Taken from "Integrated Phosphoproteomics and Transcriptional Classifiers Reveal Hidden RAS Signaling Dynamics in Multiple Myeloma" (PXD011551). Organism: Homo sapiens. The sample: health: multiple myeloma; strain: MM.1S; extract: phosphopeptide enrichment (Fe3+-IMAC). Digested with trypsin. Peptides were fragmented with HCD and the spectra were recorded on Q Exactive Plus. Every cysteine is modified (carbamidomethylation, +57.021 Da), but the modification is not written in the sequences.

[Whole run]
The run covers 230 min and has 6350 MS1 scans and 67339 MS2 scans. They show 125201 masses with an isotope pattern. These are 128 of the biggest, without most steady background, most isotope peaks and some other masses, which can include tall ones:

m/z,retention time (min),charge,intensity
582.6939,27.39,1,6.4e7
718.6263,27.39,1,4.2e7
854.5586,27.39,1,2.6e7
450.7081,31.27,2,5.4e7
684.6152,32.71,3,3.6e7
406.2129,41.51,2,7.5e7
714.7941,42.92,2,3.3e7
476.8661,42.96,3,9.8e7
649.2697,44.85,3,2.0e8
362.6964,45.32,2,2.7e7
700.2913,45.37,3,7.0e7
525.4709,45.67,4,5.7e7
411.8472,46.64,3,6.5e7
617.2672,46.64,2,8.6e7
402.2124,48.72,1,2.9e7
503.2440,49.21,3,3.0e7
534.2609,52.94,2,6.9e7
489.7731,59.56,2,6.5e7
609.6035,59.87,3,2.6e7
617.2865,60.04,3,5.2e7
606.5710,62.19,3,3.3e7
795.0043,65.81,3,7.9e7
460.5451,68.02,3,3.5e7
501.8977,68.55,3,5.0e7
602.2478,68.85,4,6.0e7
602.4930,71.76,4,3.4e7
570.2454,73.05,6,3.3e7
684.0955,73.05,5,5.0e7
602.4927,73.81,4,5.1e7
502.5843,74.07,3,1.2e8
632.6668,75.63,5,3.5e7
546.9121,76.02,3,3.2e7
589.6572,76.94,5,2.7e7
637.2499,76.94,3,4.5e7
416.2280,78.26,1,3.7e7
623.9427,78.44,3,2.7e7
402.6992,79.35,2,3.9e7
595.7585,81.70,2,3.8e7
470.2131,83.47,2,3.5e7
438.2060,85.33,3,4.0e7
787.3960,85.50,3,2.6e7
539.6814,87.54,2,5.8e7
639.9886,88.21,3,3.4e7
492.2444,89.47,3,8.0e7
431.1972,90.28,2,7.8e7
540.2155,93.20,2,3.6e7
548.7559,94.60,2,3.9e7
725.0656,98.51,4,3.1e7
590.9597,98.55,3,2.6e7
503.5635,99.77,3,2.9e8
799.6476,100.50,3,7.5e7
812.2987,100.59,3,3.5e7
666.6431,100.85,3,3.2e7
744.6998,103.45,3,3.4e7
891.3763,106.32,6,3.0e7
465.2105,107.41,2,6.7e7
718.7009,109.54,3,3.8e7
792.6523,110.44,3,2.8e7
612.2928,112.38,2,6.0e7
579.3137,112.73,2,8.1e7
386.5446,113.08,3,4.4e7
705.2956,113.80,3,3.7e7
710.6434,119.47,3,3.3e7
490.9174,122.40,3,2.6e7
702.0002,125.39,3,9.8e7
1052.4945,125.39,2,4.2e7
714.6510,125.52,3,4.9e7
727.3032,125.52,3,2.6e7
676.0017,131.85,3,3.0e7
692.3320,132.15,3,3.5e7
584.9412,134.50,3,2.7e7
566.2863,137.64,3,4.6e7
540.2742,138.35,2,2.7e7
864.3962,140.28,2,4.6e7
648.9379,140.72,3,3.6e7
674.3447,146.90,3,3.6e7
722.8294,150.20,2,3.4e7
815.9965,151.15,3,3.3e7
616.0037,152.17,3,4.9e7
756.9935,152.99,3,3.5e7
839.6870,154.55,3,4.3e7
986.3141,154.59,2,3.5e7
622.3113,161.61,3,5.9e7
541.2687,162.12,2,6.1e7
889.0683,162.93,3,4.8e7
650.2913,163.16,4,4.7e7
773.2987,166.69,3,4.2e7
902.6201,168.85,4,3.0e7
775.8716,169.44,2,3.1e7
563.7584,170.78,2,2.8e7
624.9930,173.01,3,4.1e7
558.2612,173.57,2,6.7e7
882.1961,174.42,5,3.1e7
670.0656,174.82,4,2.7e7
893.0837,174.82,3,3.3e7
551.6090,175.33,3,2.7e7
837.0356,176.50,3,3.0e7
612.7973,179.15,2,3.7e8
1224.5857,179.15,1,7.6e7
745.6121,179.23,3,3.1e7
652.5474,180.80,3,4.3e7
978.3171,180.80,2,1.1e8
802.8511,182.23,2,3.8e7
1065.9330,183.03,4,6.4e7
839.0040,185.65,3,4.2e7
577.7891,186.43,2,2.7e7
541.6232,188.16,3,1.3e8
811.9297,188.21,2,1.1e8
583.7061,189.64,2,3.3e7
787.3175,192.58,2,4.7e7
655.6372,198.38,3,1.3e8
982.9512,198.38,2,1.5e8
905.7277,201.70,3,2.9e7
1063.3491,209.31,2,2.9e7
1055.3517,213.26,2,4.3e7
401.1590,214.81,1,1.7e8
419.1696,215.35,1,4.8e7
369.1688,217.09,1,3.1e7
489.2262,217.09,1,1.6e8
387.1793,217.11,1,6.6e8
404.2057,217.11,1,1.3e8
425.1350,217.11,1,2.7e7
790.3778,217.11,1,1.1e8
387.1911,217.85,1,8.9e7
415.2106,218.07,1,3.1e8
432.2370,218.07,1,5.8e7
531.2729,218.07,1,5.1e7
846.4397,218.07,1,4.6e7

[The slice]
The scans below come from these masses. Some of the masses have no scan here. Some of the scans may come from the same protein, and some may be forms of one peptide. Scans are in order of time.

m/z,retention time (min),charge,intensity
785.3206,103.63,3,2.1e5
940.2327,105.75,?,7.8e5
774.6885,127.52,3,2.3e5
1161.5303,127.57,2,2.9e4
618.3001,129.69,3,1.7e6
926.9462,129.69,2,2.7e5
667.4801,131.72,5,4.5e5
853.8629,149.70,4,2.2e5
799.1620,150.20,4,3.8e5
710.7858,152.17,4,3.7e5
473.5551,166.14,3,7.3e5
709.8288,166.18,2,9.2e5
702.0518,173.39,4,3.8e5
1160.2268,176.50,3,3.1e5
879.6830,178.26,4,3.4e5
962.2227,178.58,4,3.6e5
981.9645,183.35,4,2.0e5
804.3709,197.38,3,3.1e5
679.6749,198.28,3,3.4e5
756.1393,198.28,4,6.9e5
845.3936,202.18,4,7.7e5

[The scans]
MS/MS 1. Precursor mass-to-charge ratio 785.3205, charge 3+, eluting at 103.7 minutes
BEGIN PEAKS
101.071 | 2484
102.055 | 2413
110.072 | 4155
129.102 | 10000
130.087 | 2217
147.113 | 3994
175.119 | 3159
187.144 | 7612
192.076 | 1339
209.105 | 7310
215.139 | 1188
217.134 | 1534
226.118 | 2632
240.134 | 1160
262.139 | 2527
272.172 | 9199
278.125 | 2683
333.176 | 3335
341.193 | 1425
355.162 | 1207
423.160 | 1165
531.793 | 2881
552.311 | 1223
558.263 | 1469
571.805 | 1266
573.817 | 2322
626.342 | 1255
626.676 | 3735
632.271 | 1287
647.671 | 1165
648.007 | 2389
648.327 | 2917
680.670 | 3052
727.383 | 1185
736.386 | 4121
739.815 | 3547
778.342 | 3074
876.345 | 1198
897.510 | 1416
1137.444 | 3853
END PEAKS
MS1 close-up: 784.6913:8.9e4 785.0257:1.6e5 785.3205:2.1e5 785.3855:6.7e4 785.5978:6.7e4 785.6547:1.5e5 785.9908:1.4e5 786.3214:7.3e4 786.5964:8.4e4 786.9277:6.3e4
Match: AHS(ph)EKDQPPFGDSDDSVEADK (confidence 90%)
Interpreted peaks:
m/z 129.102: y1-H2O
m/z 209.105: b2
m/z 110.072: immonium H
m/z 147.113: y1
m/z 1137.444: y11
m/z 739.815: y14++
m/z 333.176: y3
m/z 778.342: b7-H3PO4
m/z 648.327: y6
m/z 278.125: b3-H3PO4
m/z 262.139: y2
m/z 101.071: immonium Q
m/z 102.055: immonium E
m/z 130.087: y1-NH3

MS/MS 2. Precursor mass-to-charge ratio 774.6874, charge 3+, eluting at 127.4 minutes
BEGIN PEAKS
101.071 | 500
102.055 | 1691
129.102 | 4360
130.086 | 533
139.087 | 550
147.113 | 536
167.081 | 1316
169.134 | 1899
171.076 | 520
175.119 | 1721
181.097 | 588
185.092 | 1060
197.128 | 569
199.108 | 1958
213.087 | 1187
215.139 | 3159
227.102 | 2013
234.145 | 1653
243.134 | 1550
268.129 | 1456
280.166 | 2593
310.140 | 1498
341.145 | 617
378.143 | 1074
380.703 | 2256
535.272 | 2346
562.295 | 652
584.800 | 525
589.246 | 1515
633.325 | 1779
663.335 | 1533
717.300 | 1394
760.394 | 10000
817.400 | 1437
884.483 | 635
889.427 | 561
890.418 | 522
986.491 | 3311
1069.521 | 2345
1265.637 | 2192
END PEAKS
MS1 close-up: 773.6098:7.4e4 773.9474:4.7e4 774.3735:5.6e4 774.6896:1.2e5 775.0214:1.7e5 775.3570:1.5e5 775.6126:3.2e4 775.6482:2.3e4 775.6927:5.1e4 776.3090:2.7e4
Match: LEPSTSTDQPVT(ph)PEPTSQATR (confidence 99%)
Interpreted peaks:
m/z 760.394: y7
m/z 986.491: y9
m/z 215.139: a2
m/z 535.272: y10-H3PO4++
m/z 1069.521: y10-H3PO4
m/z 380.703: y7++
m/z 1265.637: y12-H3PO4
m/z 227.102: internal EP
m/z 199.108: internal PT
m/z 169.134: internal PV-CO
m/z 633.325: y12-H3PO4++
m/z 175.119: y1
m/z 102.055: immonium E
m/z 243.134: b2
m/z 663.335: y6
m/z 589.246: internal PSTSTD
m/z 167.081: internal PS-H2O
m/z 378.143: internal PVT(ph)
m/z 185.092: internal PS
m/z 562.295: y5
m/z 341.145: internal DQP
m/z 181.097: internal PT-H2O
m/z 197.128: internal PV
m/z 584.800: y11-H3PO4++
m/z 101.071: immonium Q

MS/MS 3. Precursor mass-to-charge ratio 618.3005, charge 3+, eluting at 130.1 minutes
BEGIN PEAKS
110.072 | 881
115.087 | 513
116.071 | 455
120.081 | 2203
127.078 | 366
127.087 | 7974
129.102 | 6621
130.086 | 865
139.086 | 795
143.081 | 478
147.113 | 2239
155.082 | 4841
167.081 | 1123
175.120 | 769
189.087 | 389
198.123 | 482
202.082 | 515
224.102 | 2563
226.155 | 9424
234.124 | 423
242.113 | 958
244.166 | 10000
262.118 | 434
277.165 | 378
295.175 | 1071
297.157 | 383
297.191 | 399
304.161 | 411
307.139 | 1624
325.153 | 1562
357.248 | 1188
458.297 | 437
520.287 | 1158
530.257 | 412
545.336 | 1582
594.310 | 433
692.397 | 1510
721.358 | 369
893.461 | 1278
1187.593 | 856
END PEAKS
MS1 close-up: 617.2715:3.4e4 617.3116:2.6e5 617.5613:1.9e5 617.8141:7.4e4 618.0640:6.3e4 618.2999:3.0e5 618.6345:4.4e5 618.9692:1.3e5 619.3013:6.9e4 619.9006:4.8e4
Match: GPSTPKS(ph)PGASNFSTLPK (confidence 90%) or GPST(ph)PKSPGASNFSTLPK (confidence 5%)
These differ only in where the modification sits.
Interpreted peaks for the first candidate:
m/z 244.166: y2
m/z 226.155: y2-H2O
m/z 127.087: a2
m/z 129.102: y1-H2O
m/z 155.082: b2
m/z 224.102: b3-H2O
m/z 147.113: y1
m/z 120.081: immonium F
m/z 545.336: y5
m/z 325.153: b4-H2O
m/z 692.397: y6
m/z 893.461: y8
m/z 357.248: y3
m/z 242.113: b3
m/z 130.086: y1-NH3
m/z 1187.593: y12-H3PO4
m/z 202.082: internal SN
m/z 458.297: y4
m/z 262.118: internal NF
m/z 594.310: y12-H3PO4++
m/z 234.124: internal NF-CO
m/z 189.087: internal ST

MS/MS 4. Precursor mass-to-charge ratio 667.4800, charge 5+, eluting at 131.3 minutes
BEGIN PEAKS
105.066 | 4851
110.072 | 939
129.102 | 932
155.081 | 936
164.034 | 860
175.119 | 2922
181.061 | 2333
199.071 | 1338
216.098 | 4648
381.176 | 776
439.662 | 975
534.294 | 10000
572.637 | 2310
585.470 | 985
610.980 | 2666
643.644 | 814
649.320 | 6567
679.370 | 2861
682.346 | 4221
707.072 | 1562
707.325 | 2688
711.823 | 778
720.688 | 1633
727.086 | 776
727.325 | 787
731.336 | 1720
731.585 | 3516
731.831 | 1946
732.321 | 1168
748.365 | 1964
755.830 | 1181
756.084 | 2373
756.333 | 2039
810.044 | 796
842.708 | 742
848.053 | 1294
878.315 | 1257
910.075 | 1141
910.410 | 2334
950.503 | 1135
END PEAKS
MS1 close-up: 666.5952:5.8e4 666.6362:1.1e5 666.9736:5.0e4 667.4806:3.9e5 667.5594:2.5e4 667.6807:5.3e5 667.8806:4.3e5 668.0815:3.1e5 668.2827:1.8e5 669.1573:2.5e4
Match: SQPPGEDS(ph)DTDVDDDS(ph)RPPGRPAEVHLER (confidence 25%) or SQPPGEDS(ph)DT(ph)DVDDDSRPPGRPAEVHLER (confidence 20%) or SQPPGEDSDT(ph)DVDDDS(ph)RPPGRPAEVHLER (confidence 15%) or other (confidence 40%)
These differ only in where the modification sits.
Interpreted peaks for the first candidate:
m/z 216.098: b2
m/z 175.119: y1
m/z 679.370: y12++
m/z 199.071: b2-NH3
m/z 950.503: y8
m/z 110.072: immonium H

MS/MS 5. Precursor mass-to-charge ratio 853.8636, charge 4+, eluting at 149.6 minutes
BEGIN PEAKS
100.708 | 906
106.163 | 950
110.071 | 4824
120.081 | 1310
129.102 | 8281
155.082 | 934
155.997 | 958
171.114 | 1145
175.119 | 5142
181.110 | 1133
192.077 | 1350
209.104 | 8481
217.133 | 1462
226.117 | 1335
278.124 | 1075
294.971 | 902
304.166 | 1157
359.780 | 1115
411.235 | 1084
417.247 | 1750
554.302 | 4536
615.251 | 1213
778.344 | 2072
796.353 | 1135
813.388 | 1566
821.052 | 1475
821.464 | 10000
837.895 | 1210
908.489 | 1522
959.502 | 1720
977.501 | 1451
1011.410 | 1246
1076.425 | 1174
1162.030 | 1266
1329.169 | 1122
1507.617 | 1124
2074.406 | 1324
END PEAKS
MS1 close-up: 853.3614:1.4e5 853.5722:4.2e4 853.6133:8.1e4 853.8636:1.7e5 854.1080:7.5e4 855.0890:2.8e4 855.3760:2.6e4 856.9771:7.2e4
Match: AHSEKDQPPFGDS(ph)DDSVEADKS(ph)SPGIHLER isolated at M+2 (confidence 20%) or AHSEKDQPPFGDSDDS(ph)VEADKS(ph)SPGIHLER isolated at M+2 (confidence 20%) or AHS(ph)EKDQPPFGDSDDSVEADKS(ph)SPGIHLER isolated at M+2 (confidence 15%) or AHSEKDQPPFGDS(ph)DDSVEADKSS(ph)PGIHLER isolated at M+2 (confidence 10%) or other (confidence 35%)
These differ only in where the modification sits.
Interpreted peaks for the first candidate:
m/z 821.464: y7
m/z 209.104: b2
m/z 175.119: y1
m/z 110.071: immonium H
m/z 554.302: y4
m/z 778.344: b7-H2O
m/z 417.247: y3
m/z 908.489: y8
m/z 977.501: y9-H3PO4
m/z 226.117: internal QP
m/z 120.081: immonium F
m/z 1011.410: b18++
m/z 304.166: y2
m/z 171.114: internal GI
m/z 796.353: b7
m/z 181.110: a2
m/z 411.235: y7++
m/z 278.124: b3-H2O
m/z 155.082: internal PG

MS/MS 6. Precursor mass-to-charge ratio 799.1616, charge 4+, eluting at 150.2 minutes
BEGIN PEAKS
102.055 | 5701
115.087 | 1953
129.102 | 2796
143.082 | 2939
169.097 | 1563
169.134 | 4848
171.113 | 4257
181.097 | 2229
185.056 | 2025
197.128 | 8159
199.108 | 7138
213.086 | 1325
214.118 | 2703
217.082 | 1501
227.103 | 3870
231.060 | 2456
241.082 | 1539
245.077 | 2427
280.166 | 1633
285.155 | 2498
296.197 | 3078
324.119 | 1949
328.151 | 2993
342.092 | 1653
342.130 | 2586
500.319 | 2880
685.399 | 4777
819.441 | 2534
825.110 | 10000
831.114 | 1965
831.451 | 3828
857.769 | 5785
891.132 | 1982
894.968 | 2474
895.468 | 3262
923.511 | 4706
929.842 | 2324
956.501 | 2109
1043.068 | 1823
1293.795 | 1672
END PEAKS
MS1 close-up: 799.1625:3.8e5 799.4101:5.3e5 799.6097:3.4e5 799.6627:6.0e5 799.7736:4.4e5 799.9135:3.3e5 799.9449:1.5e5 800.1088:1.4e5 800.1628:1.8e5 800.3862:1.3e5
Match: TPEPVVPT(ph)APELRPSTSTDRPVTPKPTSR (confidence 20%) or TPEPVVPTAPELRPSTSTDRPVT(ph)PKPTSR (confidence 15%) or TPEPVVPTAPELRPS(ph)TSTDRPVTPKPTSR (confidence 10%) or TPEPVVPTAPELRPSTS(ph)TDRPVTPKPTSR (confidence 5%) or other (confidence 50%)
These differ only in where the modification sits.
Interpreted peaks for the first candidate:
m/z 199.108: b2
m/z 857.769: y23+++
m/z 102.055: immonium E
m/z 685.399: y6
m/z 171.113: a2
m/z 296.197: internal PVV
m/z 328.151: b3
m/z 181.097: b2-H2O

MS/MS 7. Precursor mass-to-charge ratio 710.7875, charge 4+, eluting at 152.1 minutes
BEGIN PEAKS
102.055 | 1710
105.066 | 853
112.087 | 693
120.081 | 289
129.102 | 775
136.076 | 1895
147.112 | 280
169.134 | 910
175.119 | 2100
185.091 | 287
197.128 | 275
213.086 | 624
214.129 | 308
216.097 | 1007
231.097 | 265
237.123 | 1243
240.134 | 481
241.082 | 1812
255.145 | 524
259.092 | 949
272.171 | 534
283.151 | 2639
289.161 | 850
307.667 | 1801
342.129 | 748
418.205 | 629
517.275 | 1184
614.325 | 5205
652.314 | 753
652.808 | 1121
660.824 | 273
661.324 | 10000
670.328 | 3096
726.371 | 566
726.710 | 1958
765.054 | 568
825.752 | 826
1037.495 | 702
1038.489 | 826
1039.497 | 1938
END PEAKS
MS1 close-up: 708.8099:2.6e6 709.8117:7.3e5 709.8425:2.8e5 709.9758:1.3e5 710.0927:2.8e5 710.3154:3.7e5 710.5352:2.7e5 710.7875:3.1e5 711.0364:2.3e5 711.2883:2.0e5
Match: SQT(ph)TTERDS(ph)DTDVEEEELPVENR isolated at M+1 (confidence 15%) or SQTT(ph)TERDS(ph)DTDVEEEELPVENR isolated at M+1 (confidence 10%) or SQTTT(ph)ERDS(ph)DTDVEEEELPVENR isolated at M+1 (confidence 10%) or SQTTTERDS(ph)DT(ph)DVEEEELPVENR isolated at M+1 (confidence 10%) or other (confidence 55%)
These differ only in where the modification sits.
Interpreted peaks for the first candidate:
m/z 614.325: y5
m/z 175.119: y1
m/z 307.667: y5++
m/z 102.055: immonium E
m/z 517.275: y4
m/z 216.097: b2
m/z 289.161: y2
m/z 112.087: immonium R-NH3
m/z 418.205: y3

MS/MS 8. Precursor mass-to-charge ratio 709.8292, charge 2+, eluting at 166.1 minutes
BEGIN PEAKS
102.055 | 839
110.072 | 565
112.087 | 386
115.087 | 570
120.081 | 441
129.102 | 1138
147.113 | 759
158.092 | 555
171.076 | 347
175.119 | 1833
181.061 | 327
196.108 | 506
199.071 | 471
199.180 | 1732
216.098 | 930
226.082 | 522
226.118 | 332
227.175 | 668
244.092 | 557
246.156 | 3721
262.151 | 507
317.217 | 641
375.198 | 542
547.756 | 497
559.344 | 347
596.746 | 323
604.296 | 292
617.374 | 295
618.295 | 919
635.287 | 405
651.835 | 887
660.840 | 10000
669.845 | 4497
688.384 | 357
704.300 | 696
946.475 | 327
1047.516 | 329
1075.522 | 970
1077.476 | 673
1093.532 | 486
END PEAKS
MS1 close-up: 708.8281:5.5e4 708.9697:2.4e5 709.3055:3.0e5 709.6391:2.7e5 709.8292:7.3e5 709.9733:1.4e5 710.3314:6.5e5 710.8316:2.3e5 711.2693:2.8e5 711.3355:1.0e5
Match: LLSFRS(ph)MEEAR (confidence 98%)
Interpreted peaks:
m/z 660.840: precursor-H3PO4++
m/z 246.156: y2
m/z 175.119: y1
m/z 199.180: a2
m/z 1075.522: b9-H3PO4
m/z 102.055: immonium E
m/z 704.300: y6-H3PO4
m/z 227.175: b2
m/z 158.092: y1-NH3
m/z 375.198: y3
m/z 547.756: y9-H3PO4++
m/z 120.081: immonium F
m/z 635.287: y5
m/z 112.087: immonium R-NH3
m/z 946.475: b8-H3PO4
m/z 596.746: y9++
m/z 617.374: b5
m/z 604.296: y10-H3PO4++

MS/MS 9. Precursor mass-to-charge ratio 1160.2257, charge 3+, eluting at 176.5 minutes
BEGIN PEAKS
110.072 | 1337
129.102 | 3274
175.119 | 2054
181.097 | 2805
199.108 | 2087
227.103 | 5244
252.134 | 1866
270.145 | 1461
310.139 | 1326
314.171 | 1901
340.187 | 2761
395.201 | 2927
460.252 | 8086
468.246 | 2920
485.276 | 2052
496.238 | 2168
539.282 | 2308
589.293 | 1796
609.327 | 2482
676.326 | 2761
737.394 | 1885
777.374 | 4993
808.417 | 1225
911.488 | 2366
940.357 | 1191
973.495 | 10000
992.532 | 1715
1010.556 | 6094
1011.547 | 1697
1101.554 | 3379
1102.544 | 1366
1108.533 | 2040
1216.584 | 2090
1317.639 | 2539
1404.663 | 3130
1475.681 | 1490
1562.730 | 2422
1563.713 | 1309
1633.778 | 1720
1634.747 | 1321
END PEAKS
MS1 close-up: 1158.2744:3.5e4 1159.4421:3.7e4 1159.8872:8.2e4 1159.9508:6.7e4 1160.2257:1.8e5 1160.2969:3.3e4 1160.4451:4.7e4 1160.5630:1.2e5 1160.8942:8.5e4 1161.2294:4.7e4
Match: SSVKT(ph)PETVVPTAPELQASASTDQPVTSEPTSR isolated at M+1 (confidence 50%) or S(ph)SVKTPETVVPTAPELQASASTDQPVTSEPTSR isolated at M+1 (confidence 20%) or SS(ph)VKTPETVVPTAPELQASASTDQPVTSEPTSR isolated at M+1 (confidence 20%) or SSVKTPET(ph)VVPTAPELQASASTDQPVTSEPTSR isolated at M+1 (confidence 5%)
These differ only in where the modification sits.
Interpreted peaks for the first candidate:
m/z 973.495: y9
m/z 460.252: y4
m/z 1010.556: b10-H3PO4
m/z 227.103: internal PE
m/z 777.374: y7
m/z 1101.554: y10
m/z 1404.663: y13
m/z 468.246: internal PELQ
m/z 181.097: internal PT-H2O
m/z 340.187: internal PEL
m/z 676.326: y6
m/z 1317.639: y12
m/z 609.327: internal PTAPEL
m/z 1562.730: y15
m/z 911.488: b9-H3PO4
m/z 539.282: internal PELQA
m/z 496.238: internal PTAPE
m/z 1216.584: y11
m/z 199.108: internal PT
m/z 175.119: y1
m/z 485.276: b5-H3PO4
m/z 1108.533: b10
m/z 252.134: internal PTA-H2O
m/z 589.293: y5
m/z 1633.778: y16
m/z 270.145: internal PTA

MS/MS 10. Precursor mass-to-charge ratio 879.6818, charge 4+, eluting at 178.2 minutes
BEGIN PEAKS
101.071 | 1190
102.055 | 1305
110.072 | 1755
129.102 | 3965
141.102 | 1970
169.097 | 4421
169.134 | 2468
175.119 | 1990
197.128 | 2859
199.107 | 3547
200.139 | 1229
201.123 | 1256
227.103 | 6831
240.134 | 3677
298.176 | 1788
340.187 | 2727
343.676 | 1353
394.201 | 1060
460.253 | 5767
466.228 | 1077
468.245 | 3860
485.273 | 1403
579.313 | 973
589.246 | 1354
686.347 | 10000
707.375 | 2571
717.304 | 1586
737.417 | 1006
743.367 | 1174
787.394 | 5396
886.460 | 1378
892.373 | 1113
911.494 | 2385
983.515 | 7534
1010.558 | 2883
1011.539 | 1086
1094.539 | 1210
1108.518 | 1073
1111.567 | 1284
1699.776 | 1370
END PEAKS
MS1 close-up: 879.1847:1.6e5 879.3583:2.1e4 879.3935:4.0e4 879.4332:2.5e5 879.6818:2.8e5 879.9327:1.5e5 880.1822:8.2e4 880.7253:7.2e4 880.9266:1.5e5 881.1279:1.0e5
Match: SSVKT(ph)PETVVPAAPELQPSTSTDQPVTPEPTSR isolated at M+2 (confidence 50%) or SS(ph)VKTPETVVPAAPELQPSTSTDQPVTPEPTSR isolated at M+2 (confidence 20%) or S(ph)SVKTPETVVPAAPELQPSTSTDQPVTPEPTSR isolated at M+2 (confidence 15%) or other (confidence 15%)
These differ only in where the modification sits.
Interpreted peaks for the first candidate:
m/z 686.347: y6
m/z 983.515: y9
m/z 227.103: internal PE
m/z 460.253: y4
m/z 787.394: y7
m/z 169.097: internal PA
m/z 468.245: internal PELQ
m/z 240.134: internal PAA
m/z 199.107: internal TP
m/z 1010.558: b10-H3PO4
m/z 197.128: internal VP
m/z 340.187: internal PEL
m/z 169.134: internal VP-CO
m/z 175.119: y1
m/z 141.102: internal PA-CO
m/z 298.176: internal PVT
m/z 485.273: b5-H3PO4
m/z 886.460: y8
m/z 589.246: internal PSTSTD
m/z 343.676: y6++
m/z 102.055: immonium E
m/z 1111.567: y10
m/z 201.123: internal TV
m/z 1094.539: y10-NH3
m/z 101.071: immonium Q
m/z 892.373: b8-H2O
m/z 466.228: internal PAAPE
m/z 1108.518: b10
m/z 394.201: y7++
m/z 579.313: internal PAAPEL

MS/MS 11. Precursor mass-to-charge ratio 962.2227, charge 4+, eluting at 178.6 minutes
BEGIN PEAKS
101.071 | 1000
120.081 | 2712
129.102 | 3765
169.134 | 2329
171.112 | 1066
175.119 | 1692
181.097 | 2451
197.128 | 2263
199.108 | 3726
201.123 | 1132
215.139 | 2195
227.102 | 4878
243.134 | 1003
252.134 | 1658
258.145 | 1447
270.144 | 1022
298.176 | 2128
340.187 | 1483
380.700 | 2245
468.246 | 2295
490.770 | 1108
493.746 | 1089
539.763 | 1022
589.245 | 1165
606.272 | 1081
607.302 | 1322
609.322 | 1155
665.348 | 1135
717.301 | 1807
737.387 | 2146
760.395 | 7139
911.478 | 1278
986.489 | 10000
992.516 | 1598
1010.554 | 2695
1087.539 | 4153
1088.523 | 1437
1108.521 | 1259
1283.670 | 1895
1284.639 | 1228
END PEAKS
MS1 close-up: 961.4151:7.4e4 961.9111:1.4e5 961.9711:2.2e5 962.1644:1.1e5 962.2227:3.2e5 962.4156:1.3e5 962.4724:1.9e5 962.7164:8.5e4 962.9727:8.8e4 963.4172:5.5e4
Match: SSVKT(ph)PETVVPTAPELQPSTSTDQPVTPEPTSQATR isolated at M+2 (confidence 30%) or S(ph)SVKTPETVVPTAPELQPSTSTDQPVTPEPTSQATR isolated at M+2 (confidence 15%) or SS(ph)VKTPETVVPTAPELQPSTSTDQPVTPEPTSQATR isolated at M+2 (confidence 10%) or other (confidence 45%)
These differ only in where the modification sits.
Interpreted peaks for the first candidate:
m/z 986.489: y9
m/z 760.395: y7
m/z 1087.539: y10
m/z 1010.554: b10-H3PO4
m/z 468.246: internal PELQ
m/z 380.700: y7++
m/z 298.176: internal VPT
m/z 1283.670: y12
m/z 175.119: y1
m/z 252.134: internal PTA-H2O
m/z 340.187: internal PEL
m/z 911.478: b9-H3PO4
m/z 1108.521: b10
m/z 589.245: internal PSTSTD
m/z 609.322: internal PTAPEL
m/z 493.746: y9++
m/z 270.144: internal PTA
m/z 101.071: immonium Q

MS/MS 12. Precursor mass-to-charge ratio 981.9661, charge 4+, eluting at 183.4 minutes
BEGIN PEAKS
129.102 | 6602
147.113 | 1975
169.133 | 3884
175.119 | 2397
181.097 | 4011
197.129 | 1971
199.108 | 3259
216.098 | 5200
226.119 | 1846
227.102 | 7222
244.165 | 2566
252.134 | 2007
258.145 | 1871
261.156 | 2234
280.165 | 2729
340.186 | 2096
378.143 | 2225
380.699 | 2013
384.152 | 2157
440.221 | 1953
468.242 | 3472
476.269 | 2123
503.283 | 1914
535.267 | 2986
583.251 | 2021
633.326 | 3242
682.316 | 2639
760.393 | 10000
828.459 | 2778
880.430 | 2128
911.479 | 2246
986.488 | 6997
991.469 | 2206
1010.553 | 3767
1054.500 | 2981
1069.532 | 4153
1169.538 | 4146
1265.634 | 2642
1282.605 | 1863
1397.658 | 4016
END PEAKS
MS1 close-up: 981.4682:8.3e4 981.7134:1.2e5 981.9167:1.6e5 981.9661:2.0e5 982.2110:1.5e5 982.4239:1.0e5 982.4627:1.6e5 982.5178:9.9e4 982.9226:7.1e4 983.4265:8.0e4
Match: SSVKTPET(ph)VVPTAPELQPSTSTDQPVT(ph)PEPTSQATR isolated at M+1 (confidence 30%) or SSVKT(ph)PETVVPTAPELQPSTSTDQPVT(ph)PEPTSQATR isolated at M+1 (confidence 10%) or S(ph)SVKTPETVVPTAPELQPSTSTDQPVT(ph)PEPTSQATR isolated at M+1 (confidence 10%) or SS(ph)VKTPETVVPTAPELQPSTSTDQPVT(ph)PEPTSQATR isolated at M+1 (confidence 5%) or other (confidence 45%)
These differ only in where the modification sits.
Interpreted peaks for the first candidate:
m/z 760.393: y7
m/z 986.488: y9
m/z 1069.532: y10-H3PO4
m/z 1010.553: b10-H3PO4
m/z 468.242: internal PELQ
m/z 633.326: y12-H3PO4++
m/z 535.267: y10-H3PO4++
m/z 1265.634: y12-H3PO4
m/z 682.316: y12++
m/z 175.119: y1
m/z 911.479: b9-H3PO4
m/z 378.143: internal PVT(ph)
m/z 340.186: internal PEL
m/z 380.699: y7++
m/z 503.283: b5

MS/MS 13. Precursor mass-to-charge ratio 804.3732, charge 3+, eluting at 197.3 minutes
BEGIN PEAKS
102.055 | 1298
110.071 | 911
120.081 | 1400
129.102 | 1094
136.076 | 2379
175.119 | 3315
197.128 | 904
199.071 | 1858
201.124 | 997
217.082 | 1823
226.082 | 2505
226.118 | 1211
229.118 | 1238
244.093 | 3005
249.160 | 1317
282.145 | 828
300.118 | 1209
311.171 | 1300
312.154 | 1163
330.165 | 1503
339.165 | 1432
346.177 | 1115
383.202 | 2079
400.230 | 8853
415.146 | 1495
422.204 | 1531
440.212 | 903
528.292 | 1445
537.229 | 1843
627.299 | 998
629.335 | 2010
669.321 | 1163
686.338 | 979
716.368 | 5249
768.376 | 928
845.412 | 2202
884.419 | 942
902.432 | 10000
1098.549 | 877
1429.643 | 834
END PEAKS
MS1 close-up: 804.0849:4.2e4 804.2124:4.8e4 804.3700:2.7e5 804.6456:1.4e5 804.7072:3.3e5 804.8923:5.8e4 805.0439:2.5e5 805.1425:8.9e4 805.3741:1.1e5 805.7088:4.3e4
Match: ENLTDLVVDTDT(ph)LGESTQPQR (confidence 90%) or ENLTDLVVDT(ph)DTLGESTQPQR (confidence 10%)
These differ only in where the modification sits.
Interpreted peaks for the first candidate:
m/z 902.432: y8
m/z 400.230: y3
m/z 716.368: y6
m/z 175.119: y1
m/z 244.093: b2
m/z 226.082: b2-H2O
m/z 845.412: y7
m/z 383.202: y3-NH3
m/z 629.335: y5
m/z 199.071: internal TD-H2O
m/z 217.082: internal TD
m/z 330.165: internal LTD
m/z 528.292: y4
m/z 339.165: b3-H2O
m/z 102.055: a1
m/z 229.118: internal DL
m/z 226.118: internal QP
m/z 312.154: internal LTD-H2O
m/z 201.124: internal DL-CO
m/z 686.338: b6
m/z 884.419: y8-H2O
m/z 768.376: b7-NH3
m/z 440.212: b4-H2O
m/z 1098.549: y10-H3PO4
m/z 1429.643: y13-H3PO4

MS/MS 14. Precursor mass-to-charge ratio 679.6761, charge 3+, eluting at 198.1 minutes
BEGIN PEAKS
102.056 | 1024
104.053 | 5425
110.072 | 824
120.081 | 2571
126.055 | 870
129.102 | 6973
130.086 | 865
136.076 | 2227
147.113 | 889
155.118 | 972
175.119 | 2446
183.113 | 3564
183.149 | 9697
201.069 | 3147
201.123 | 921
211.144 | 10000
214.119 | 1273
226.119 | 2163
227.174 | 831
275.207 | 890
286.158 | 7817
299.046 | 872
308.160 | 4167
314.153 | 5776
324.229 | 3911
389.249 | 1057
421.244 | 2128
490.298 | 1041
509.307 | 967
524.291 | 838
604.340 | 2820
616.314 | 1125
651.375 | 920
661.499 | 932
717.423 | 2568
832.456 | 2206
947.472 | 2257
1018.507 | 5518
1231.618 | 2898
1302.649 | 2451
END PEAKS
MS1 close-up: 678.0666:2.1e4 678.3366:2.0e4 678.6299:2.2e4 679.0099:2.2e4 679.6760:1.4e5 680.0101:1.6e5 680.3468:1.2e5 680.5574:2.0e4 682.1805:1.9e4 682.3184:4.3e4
Match: MS(ph)LPLLAGGVADDINTNKK (confidence 99%)
Interpreted peaks:
m/z 129.102: y1-H2O
m/z 314.153: b3-H3PO4
m/z 1018.507: y9
m/z 104.053: immonium M
m/z 324.229: internal LPL
m/z 201.069: b2-H3PO4
m/z 1231.618: y12
m/z 604.340: y5
m/z 717.423: y6
m/z 1302.649: y13
m/z 947.472: y8
m/z 832.456: y7
m/z 214.119: internal GGV
m/z 616.314: y12++
m/z 389.249: y3
m/z 490.298: y4
m/z 509.307: internal PLLAGG
m/z 275.207: y2
m/z 147.113: y1
m/z 299.046: b2
m/z 130.086: y1-NH3
m/z 524.291: b5-H3PO4

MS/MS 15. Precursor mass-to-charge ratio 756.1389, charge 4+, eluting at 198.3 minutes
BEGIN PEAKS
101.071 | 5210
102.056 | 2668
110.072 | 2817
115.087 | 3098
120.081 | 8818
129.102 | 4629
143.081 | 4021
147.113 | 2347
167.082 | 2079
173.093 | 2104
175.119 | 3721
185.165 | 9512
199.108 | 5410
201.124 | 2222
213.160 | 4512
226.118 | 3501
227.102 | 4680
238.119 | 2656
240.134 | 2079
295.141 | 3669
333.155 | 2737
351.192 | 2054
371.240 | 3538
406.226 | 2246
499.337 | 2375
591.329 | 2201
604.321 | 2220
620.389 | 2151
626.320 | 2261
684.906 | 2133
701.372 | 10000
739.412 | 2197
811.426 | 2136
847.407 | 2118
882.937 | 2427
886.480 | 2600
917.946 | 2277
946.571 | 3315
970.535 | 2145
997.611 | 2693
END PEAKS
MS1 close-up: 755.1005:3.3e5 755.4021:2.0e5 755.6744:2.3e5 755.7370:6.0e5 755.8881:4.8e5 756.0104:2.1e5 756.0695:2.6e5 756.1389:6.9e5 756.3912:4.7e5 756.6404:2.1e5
Match: unidentified

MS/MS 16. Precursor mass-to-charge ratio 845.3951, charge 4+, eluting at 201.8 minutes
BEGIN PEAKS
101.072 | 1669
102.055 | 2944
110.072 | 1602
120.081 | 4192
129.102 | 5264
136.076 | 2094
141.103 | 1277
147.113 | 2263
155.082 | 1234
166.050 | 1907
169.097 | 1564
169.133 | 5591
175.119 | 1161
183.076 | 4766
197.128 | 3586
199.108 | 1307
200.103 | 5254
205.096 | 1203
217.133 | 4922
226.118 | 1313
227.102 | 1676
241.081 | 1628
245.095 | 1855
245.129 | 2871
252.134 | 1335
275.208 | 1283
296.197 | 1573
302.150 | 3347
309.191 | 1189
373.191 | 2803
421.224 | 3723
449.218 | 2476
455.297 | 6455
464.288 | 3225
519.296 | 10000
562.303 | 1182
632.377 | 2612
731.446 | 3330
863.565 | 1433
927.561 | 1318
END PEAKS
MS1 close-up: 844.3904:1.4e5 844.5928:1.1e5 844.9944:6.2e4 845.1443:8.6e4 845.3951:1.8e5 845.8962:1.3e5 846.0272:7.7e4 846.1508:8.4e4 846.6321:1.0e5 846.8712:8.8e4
Match: AQPFGFIDS(ph)DTDAEEERIPAT(ph)PVVIPM(ox)KK isolated at M+1 (confidence 55%) or AQPFGFIDSDT(ph)DAEEERIPAT(ph)PVVIPM(ox)KK isolated at M+1 (confidence 20%) or AQPFGFIDS(ph)DT(ph)DAEEERIPATPVVIPM(ox)KK isolated at M+1 (confidence 15%)
These differ only in where the modification sits.
Interpreted peaks for the first candidate:
m/z 519.296: y4
m/z 455.297: y4-CH4SO
m/z 129.102: y1-H2O
m/z 200.103: b2
m/z 183.076: b2-NH3
m/z 120.081: immonium F
m/z 302.150: internal PFG
m/z 731.446: y6
m/z 464.288: y8++
m/z 102.055: immonium E
m/z 373.191: internal PM(ox)K
m/z 632.377: y5
m/z 449.218: internal PFGF
m/z 147.113: y1
m/z 101.072: immonium Q
m/z 296.197: internal PVV
m/z 863.565: y8-CH4SO
m/z 927.561: y8
m/z 275.208: y2
m/z 562.303: internal PFGFI

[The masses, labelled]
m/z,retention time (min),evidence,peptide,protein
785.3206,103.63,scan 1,AHS(ph)EKDQPPFGDSDDSVEADK,MDC1
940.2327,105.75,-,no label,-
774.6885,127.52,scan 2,LEPSTSTDQPVT(ph)PEPTSQATR,MDC1
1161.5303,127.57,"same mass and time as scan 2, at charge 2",LEPSTSTDQPVT(ph)PEPTSQATR,MDC1
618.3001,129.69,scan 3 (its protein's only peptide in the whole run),GPSTPKS(ph)PGASNFSTLPK (site uncertain),USP15 (rests on one peptide)
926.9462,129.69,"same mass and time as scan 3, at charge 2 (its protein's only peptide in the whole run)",GPSTPKS(ph)PGASNFSTLPK (site uncertain),USP15 (rests on one peptide)
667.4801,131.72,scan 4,SQPPGEDS(ph)DTDVDDDS(ph)RPPGRPAEVHLER (only a guess),"MDC1, if the peptide is right"
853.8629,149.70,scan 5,AHSEKDQPPFGDS(ph)DDSVEADKS(ph)SPGIHLER isolated at M+2 (only a guess),"MDC1, if the peptide is right"
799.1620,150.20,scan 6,TPEPVVPT(ph)APELRPSTSTDRPVTPKPTSR (only a guess),"MDC1, if the peptide is right"
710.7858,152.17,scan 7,SQT(ph)TTERDS(ph)DTDVEEEELPVENR isolated at M+1 (only a guess),"MDC1, if the peptide is right"
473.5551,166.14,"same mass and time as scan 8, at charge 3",LLSFRS(ph)MEEAR,ZZEF1
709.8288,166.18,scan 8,LLSFRS(ph)MEEAR,ZZEF1
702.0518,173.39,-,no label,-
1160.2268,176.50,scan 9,SSVKT(ph)PETVVPTAPELQASASTDQPVTSEPTSR isolated at M+1 (site uncertain),MDC1
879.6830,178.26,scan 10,SSVKT(ph)PETVVPAAPELQPSTSTDQPVTPEPTSR isolated at M+2 (site uncertain),MDC1
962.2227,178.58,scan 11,SSVKT(ph)PETVVPTAPELQPSTSTDQPVTPEPTSQATR isolated at M+2 (only a guess),"MDC1, if the peptide is right"
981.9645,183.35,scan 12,SSVKTPET(ph)VVPTAPELQPSTSTDQPVT(ph)PEPTSQATR isolated at M+1 (only a guess),"MDC1, if the peptide is right"
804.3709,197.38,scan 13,ENLTDLVVDTDT(ph)LGESTQPQR (site uncertain),MDC1
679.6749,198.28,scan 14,MS(ph)LPLLAGGVADDINTNKK,DLGAP5
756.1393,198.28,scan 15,no label,-
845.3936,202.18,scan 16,AQPFGFIDS(ph)DTDAEEERIPAT(ph)PVVIPM(ox)KK isolated at M+1 (site uncertain),MDC1

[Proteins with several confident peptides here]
- Scans 1, 2, 9, 10, 13 and 16: 6 peptides of Mediator of DNA damage checkpoint protein 1 (MDC1, Q14676). These scans cover residues 321-349, 483-503, 643-663, 1414-1434, 1481-1513 and 1522-1554 of its 2089 residues. Scans 4, 5, 6, 7, 11 and 12 may belong here too.